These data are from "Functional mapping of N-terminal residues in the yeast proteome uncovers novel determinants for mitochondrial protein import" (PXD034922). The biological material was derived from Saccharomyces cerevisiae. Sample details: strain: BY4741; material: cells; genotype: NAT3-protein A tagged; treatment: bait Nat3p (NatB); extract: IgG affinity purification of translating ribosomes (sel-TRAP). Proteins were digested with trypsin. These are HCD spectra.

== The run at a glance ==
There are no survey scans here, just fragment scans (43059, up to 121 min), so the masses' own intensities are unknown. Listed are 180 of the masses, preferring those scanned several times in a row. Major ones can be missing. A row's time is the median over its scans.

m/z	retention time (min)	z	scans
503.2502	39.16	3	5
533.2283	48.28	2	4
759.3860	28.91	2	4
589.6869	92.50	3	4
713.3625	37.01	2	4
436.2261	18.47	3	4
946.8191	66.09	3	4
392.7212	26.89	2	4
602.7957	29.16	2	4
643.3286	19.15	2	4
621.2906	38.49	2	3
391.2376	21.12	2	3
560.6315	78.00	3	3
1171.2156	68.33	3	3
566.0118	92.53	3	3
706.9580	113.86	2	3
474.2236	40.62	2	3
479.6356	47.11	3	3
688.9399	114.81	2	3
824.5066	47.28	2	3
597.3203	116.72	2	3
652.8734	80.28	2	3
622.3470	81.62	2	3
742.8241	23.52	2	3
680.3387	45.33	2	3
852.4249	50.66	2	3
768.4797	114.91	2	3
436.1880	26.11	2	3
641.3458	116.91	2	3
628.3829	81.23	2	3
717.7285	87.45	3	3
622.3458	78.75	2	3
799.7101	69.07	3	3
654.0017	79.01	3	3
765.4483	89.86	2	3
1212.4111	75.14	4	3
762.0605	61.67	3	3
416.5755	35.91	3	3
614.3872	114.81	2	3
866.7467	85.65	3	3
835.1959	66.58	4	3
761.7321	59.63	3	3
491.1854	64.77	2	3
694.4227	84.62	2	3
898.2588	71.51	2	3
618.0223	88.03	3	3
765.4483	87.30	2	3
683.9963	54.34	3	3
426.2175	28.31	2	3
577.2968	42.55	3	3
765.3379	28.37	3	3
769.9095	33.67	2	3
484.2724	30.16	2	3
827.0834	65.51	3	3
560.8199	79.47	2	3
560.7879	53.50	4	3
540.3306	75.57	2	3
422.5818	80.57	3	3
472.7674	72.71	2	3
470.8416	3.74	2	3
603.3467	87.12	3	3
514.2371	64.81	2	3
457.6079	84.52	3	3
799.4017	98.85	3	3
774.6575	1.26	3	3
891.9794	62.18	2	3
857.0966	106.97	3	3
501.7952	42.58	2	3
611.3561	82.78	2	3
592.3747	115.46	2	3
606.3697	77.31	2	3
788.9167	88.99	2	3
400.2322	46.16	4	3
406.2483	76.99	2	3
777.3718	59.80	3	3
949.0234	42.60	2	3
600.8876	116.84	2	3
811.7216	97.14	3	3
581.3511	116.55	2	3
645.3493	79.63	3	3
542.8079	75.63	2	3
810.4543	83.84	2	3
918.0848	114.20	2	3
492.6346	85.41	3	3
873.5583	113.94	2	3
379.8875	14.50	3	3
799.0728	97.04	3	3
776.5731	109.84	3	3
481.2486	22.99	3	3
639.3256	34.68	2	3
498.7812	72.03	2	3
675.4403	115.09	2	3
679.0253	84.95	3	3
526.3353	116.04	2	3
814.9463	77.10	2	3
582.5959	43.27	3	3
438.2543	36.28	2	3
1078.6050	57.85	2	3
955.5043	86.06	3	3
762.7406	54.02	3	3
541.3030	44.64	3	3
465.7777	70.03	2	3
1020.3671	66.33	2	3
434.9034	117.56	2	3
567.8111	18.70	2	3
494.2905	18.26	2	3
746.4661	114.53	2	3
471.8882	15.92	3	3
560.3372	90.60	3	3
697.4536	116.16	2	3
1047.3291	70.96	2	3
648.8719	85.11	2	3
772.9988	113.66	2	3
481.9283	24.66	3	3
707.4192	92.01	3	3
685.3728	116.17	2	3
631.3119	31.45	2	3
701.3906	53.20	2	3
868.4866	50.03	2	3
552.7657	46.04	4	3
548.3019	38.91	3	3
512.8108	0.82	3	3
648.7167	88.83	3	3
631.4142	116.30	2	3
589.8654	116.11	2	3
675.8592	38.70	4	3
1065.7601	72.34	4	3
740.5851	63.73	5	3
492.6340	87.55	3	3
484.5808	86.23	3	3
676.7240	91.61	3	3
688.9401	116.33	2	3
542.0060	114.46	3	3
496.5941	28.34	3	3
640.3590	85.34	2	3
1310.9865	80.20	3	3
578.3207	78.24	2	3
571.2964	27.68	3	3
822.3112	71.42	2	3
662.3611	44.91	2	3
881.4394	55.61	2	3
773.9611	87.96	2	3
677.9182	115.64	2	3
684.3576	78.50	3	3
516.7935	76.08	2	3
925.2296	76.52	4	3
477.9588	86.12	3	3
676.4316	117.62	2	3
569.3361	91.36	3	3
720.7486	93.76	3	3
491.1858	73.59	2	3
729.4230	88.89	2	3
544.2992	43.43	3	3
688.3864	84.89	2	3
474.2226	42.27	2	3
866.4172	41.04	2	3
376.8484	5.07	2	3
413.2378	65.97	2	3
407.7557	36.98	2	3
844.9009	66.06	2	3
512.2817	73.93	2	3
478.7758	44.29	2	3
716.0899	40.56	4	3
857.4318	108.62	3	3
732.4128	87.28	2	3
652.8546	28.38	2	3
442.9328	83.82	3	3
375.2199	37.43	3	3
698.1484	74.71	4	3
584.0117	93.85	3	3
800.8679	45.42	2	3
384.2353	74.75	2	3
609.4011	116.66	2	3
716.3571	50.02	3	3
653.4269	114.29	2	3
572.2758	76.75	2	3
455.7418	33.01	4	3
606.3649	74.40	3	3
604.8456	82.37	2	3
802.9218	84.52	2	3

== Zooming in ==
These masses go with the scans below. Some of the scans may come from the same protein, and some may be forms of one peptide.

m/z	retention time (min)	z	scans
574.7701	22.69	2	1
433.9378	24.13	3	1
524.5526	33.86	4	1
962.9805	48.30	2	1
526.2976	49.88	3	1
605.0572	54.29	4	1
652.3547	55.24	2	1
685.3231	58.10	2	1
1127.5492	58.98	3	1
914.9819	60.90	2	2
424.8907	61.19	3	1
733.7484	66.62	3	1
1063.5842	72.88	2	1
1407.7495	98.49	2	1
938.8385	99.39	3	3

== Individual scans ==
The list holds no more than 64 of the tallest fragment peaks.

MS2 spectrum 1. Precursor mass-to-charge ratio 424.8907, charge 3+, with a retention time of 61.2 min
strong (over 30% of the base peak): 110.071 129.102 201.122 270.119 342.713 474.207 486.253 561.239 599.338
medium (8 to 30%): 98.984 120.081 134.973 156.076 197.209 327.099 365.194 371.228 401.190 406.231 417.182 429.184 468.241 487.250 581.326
Peak labels:
110.071 → H immonium
120.081 → F immonium
201.122 → a2
270.119 → y2
371.228 → LKE internal
417.182 → y3
429.184 → SGFH internal
468.241 → b4-H2O
474.207 → y4
486.253 → b4
561.239 → y5
581.326 → b5-H2O
599.338 → b5
Best candidate: DLKEILSGFHN
Posterior probability: 99%

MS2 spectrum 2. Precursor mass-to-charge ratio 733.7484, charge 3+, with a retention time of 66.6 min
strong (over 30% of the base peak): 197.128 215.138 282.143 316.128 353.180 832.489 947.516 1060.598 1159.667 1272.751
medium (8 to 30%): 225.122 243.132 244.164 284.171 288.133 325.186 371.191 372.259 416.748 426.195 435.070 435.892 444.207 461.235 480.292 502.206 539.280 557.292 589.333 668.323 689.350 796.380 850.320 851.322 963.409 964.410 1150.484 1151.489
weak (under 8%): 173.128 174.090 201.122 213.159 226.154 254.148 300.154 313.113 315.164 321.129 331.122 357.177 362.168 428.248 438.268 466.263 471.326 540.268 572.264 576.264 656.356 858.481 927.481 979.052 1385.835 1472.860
Peak labels:
173.128 → SL-CO internal
201.122 → SL internal
213.159 → LV internal
215.138 → a2
225.122 → b2-H2O
226.154 → y2-H2O
243.132 → b2
244.164 → y2
282.143 → b3-H2O
300.154 → b3
313.113 → ENS-H2O internal
315.164 → NSL internal
331.122 → ENS internal
353.180 → b4-H2O
357.177 → IEN internal
362.168 → PTY internal
371.191 → b4
372.259 → y3
416.748 → y7++
428.248 → NSLL internal
444.207 → IENS internal
461.235 → PTYV internal
466.263 → b5-H2O
471.326 → y4
589.333 → PTYVK internal
796.380 → b8-H2O
832.489 → y7
858.481 → y15++
927.481 → b9
947.516 → y8
979.052 → y18++
1060.598 → y9
1159.667 → y10
1272.751 → y11
1385.835 → y12
1472.860 → y13
Best candidate: EIGAIENSLLVLDPTYVKPK
Posterior probability: 99%

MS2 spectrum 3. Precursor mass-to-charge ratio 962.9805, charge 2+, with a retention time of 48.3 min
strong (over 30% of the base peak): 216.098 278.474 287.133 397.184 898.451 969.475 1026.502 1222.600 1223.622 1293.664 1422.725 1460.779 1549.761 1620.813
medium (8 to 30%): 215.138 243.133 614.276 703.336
Peak labels:
215.138 → a2
216.098 → ASG internal
243.133 → b2
287.133 → y4-H2O
703.336 → y10
898.451 → b8
969.475 → b9
1026.502 → b10
1222.600 → b12
1293.664 → b13
1549.761 → b17
1620.813 → b18
Best candidate: EILSGFHNAGPVAGAGAASGAA
Posterior probability: 90%

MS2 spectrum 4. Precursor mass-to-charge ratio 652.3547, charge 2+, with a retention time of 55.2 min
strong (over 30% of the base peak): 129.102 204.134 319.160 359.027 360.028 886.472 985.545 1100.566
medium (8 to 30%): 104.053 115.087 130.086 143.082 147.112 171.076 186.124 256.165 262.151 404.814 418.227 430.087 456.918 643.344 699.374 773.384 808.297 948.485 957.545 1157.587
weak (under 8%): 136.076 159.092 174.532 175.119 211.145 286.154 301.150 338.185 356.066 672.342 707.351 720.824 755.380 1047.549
Peak labels:
129.102 → y1-H2O
130.086 → y1-NH3
147.112 → y1
186.124 → y2-H2O
204.134 → y2
301.150 → y3-H2O
319.160 → y3
418.227 → y4
643.344 → precursor-H2O++
886.472 → b8
957.545 → a9
985.545 → b9
1100.566 → b10
1157.587 → b11
Best candidate: QPASIFNKVDGK
Posterior probability: 55%

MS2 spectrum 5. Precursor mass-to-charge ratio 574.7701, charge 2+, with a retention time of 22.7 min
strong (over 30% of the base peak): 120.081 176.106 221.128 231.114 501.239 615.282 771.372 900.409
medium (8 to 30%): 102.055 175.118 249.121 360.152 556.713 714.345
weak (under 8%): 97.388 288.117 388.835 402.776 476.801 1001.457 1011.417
Peak labels:
102.055 → E immonium
120.081 → F immonium
175.118 → y1
221.128 → a2
231.114 → b2-H2O
249.121 → b2
288.117 → TEG internal
360.152 → b3-H2O
501.239 → y5
615.282 → y6
714.345 → y7
771.372 → y8
900.409 → y9
1001.457 → y10
Best candidate: FTEGVNPGGDR
Posterior probability: 99%

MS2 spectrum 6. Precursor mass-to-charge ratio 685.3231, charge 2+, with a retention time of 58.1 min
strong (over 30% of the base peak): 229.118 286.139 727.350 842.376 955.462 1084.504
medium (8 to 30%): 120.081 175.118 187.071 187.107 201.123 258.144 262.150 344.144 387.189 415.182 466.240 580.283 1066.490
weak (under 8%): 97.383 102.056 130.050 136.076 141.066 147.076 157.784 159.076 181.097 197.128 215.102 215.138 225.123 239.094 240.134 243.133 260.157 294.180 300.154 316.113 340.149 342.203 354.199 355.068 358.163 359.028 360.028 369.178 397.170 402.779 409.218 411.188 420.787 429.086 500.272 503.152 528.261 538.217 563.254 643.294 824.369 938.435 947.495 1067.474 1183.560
Peak labels:
102.056 → E immonium
120.081 → F immonium
159.076 → a2
175.118 → y1
187.071 → b2
187.107 → DV-CO internal
201.123 → VE-CO internal
215.102 → DV internal
215.138 → EL-CO internal
225.123 → EL-H2O internal
229.118 → VE internal
243.133 → EL internal
258.144 → a3
262.150 → y2
286.139 → b3
340.149 → ELD-H2O internal
342.203 → VEL internal
344.144 → DVE internal
358.163 → ELD internal
387.189 → a4
397.170 → b4-H2O
409.218 → y3
415.182 → b4
466.240 → y4
500.272 → a5
528.261 → b5
563.254 → y5-NH3
580.283 → y5
643.294 → b6
727.350 → y6
824.369 → y7-H2O
842.376 → y7
938.435 → y8-NH3
955.462 → y8
1066.490 → y9-H2O
1067.474 → y9-NH3
1084.504 → y9
Best candidate: ADVELDFNGFSR
Posterior probability: 99%

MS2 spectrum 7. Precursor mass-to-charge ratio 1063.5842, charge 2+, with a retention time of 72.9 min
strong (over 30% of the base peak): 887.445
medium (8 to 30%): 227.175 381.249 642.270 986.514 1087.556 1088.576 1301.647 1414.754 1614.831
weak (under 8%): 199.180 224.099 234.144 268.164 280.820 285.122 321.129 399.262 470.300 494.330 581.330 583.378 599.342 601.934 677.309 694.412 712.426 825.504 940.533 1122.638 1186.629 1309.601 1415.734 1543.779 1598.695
Peak labels:
199.180 → a2
227.175 → b2
381.249 → b4-H2O
399.262 → b4
494.330 → b5-H2O
583.378 → b6
642.270 → PINSDD internal
677.309 → y6
694.412 → b7-H2O
712.426 → b7
825.504 → b8
887.445 → y8
940.533 → b9
986.514 → y9
1087.556 → y10
1122.638 → b11-H2O
1186.629 → y11
1301.647 → y12
1414.754 → y13
1543.779 → y14
1614.831 → y15
Best candidate: LIATLAELDVTVPINSDDVK
Posterior probability: 99%

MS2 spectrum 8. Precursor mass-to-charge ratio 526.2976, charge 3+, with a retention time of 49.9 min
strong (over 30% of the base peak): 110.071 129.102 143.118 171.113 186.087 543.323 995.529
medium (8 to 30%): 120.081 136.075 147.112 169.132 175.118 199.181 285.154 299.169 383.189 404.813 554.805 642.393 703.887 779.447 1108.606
Peak labels:
110.071 → H immonium
143.118 → a2
171.113 → b2
175.118 → y1
186.087 → NA internal
285.154 → b3
299.169 → LNA internal
543.323 → y5
554.805 → y10++
642.393 → y6
703.887 → y13++
779.447 → y7
995.529 → y9
1108.606 → y10
Best candidate: GLNAIISEHVPSAIR
Posterior probability: 99%

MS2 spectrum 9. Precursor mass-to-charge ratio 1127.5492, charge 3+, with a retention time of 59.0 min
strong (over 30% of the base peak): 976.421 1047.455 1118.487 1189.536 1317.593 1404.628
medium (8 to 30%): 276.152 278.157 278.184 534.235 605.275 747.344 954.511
Peak labels:
276.152 → y2
534.235 → y4
605.275 → y5
747.344 → y7
976.421 → y10
1047.455 → y11
1118.487 → y12
1189.536 → y13
1317.593 → y15
1404.628 → y16
Best candidate: DLKEILSGFHNAGPVAGAGAASGAAAAGGDAAAEEEK
Posterior probability: 90%

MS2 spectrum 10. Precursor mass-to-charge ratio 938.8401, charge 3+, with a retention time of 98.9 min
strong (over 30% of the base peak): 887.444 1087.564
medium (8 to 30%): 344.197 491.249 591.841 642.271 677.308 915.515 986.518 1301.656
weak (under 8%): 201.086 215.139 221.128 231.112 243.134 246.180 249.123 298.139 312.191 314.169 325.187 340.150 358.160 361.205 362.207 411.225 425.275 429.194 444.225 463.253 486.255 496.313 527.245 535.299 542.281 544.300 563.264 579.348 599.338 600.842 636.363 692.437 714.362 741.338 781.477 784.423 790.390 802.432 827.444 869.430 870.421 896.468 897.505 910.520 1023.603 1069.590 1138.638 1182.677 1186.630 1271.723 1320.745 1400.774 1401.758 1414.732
Relative to scan 7, the neutral mass is about 688.34 Da heavier. Recurring here: that scan's y6, y8, y9, y10, y11, y12 and y13. Shifted by that mass: that scan's b2 to 915.515 (b8 here), b6 to 1271.723 (b12 here), b7 to 1400.774 (b13 here).
Peak labels:
201.086 → AE internal
215.139 → TL internal
221.128 → a2
231.112 → b2-H2O
243.134 → LE internal
246.180 → y2
249.123 → b2
312.191 → PTL internal
314.169 → LAE internal
325.187 → PIN internal
340.150 → ELD-H2O internal
344.197 → b3-H2O
358.160 → ELD internal
361.205 → y3
362.207 → b3
425.275 → PTLI internal
429.194 → AELD internal
444.225 → y8++
463.253 → a4
491.249 → b4
496.313 → PTLIA internal
527.245 → PINSD internal
563.264 → y5
642.271 → PINSDD internal
677.308 → y6
784.423 → b7-H2O
790.390 → y7
802.432 → b7
869.430 → y8-H2O
870.421 → y8-NH3
887.444 → y8
897.505 → b8-H2O
915.515 → b8
986.518 → y9
1069.590 → b10-H2O
1087.564 → y10
1182.677 → b11-H2O
1186.630 → y11
1271.723 → b12
1301.656 → y12
1400.774 → b13
1414.732 → y13
Best candidate: FTLEPTLIATLAELDVTVPINSDDVK
Posterior probability: 99%

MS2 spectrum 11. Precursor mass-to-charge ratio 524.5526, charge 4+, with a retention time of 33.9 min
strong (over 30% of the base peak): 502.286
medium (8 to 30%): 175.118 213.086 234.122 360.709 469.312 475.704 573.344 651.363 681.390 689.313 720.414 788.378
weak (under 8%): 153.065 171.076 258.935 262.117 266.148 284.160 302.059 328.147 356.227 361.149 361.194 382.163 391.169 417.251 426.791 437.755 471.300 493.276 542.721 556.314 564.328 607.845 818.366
Peak labels:
356.227 → b3
469.312 → b4
471.300 → y4
564.328 → y10++
607.845 → y11++
651.363 → y12++
681.390 → b6
Best candidate: KNILPDLSSNALETKPARK
Posterior probability: 90%

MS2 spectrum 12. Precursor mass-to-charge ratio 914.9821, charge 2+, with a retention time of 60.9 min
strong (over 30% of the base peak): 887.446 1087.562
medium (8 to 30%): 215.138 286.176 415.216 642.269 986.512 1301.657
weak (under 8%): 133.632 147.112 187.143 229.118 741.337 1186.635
Compared with scan 7, this peptide measures about 297.20 Da lighter. The peaks in common include that scan's y8, y9, y10, y11 and y12. Moved by the same mass: scan 7's b6 to 286.176 (b3 here), b7 to 415.216 (b4 here).
Peak labels:
147.112 → y1
187.143 → a2
215.138 → b2
229.118 → LD internal
286.176 → b3
415.216 → b4
642.269 → PINSDD internal
887.446 → y8
986.512 → y9
1087.562 → y10
1186.635 → y11
1301.657 → y12
Best candidate: TLAELDVTVPINSDDVK
Posterior probability: 99%

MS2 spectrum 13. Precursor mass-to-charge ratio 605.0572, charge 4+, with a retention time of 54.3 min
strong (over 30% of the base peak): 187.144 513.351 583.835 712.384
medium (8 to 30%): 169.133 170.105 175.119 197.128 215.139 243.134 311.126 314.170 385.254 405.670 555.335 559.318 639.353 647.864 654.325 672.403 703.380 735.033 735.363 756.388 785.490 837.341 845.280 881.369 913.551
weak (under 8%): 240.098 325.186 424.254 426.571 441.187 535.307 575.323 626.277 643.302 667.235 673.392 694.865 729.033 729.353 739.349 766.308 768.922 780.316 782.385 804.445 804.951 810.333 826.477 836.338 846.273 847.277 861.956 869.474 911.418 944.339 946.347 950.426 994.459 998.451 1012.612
Peak labels:
175.119 → y1
703.380 → y12-H2O++
712.384 → y12++
735.363 → y6-NH3
768.922 → y13++
881.369 → b7
994.459 → b8
998.451 → y8
Best candidate: EYQELMSLKLALDMEIATYR
Posterior probability: 60%

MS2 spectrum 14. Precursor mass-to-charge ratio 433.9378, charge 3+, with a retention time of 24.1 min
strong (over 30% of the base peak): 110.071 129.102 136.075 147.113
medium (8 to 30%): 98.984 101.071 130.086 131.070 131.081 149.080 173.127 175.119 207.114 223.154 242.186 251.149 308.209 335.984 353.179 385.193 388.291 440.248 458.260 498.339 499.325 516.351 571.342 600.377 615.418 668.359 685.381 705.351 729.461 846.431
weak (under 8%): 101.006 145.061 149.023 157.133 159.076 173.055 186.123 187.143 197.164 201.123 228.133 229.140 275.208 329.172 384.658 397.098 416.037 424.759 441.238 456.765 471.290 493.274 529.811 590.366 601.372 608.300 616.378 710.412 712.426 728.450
Peak labels:
101.071 → Q immonium
129.102 → y1-H2O
130.086 → y1-NH3
147.113 → y1
242.186 → b2
275.208 → y2
308.209 → y5++
388.291 → y3
440.248 → b4-H2O
441.238 → b4-NH3
456.765 → b8++
458.260 → b4
498.339 → y4-H2O
499.325 → y4-NH3
516.351 → y4
529.811 → y9++
571.342 → b5
615.418 → y5
668.359 → b6-NH3
685.381 → b6
712.426 → y6-NH3
729.461 → y6
Best candidate: KLDTLNVQLKK
Posterior probability: 99%

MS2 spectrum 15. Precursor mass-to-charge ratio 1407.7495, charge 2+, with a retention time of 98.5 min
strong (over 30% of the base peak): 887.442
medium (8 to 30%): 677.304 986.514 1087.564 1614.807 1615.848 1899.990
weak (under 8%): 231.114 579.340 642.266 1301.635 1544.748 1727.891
Same neutral mass as scan 10, in a different charge state and at about the same time. Recurring here: that scan's y6, y8, y9, y10 and y12.
Peak labels:
231.114 → b2-H2O
642.266 → PINSDD internal
677.304 → y6
887.442 → y8
986.514 → y9
1087.564 → y10
1301.635 → y12
1614.807 → y15
1727.891 → y16
1899.990 → y18
Best candidate: FTLEPTLIATLAELDVTVPINSDDVK
Posterior probability: 90%

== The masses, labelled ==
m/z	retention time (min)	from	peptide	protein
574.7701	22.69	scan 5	FTEGVNPGGDR	GBP2
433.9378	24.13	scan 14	KLDTLNVQLKK	BFR1
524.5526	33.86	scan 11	KNILPDLSSNALETKPARK	BFR1
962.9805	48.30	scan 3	EILSGFHNAGPVAGAGAASGAA	RPP1B
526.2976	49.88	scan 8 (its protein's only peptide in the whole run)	GLNAIISEHVPSAIR	RAD27 (rests on one peptide)
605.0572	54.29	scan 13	EYQELMSLKLALDMEIATYR (uncertain)	-
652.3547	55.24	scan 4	QPASIFNKVDGK (uncertain)	BFR1, if the peptide is right
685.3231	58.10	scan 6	ADVELDFNGFSR	GBP2
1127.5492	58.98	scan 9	DLKEILSGFHNAGPVAGAGAASGAAAAGGDAAAEEEK	RPP1B
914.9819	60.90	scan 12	TLAELDVTVPINSDDVK	BFR1
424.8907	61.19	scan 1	DLKEILSGFHN	RPP1B
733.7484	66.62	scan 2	EIGAIENSLLVLDPTYVKPK	BFR1
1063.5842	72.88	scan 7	LIATLAELDVTVPINSDDVK	BFR1
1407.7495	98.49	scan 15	FTLEPTLIATLAELDVTVPINSDDVK	BFR1
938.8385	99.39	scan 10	FTLEPTLIATLAELDVTVPINSDDVK	BFR1

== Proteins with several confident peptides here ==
- Scans 1, 3 and 9: 3 peptides of Large ribosomal subunit protein P1B (RPP1B, P10622). These scans cover residues 52-88 of its 106 residues.
- Scans 2, 7, 10, 11, 12, 14 and 15: 6 peptides of Nuclear segregation protein BFR1 (BFR1, P38934). These scans cover residues 19-29, 288-326 and 378-403 of its 470 residues. Scan 4 may belong here too.
- Scans 5 and 6: 2 peptides of Serine/arginine (SR)-type shuttling mRNA binding protein GBP2 (GBP2, P25555). These scans cover residues 248-259 and 337-347 of its 427 residues.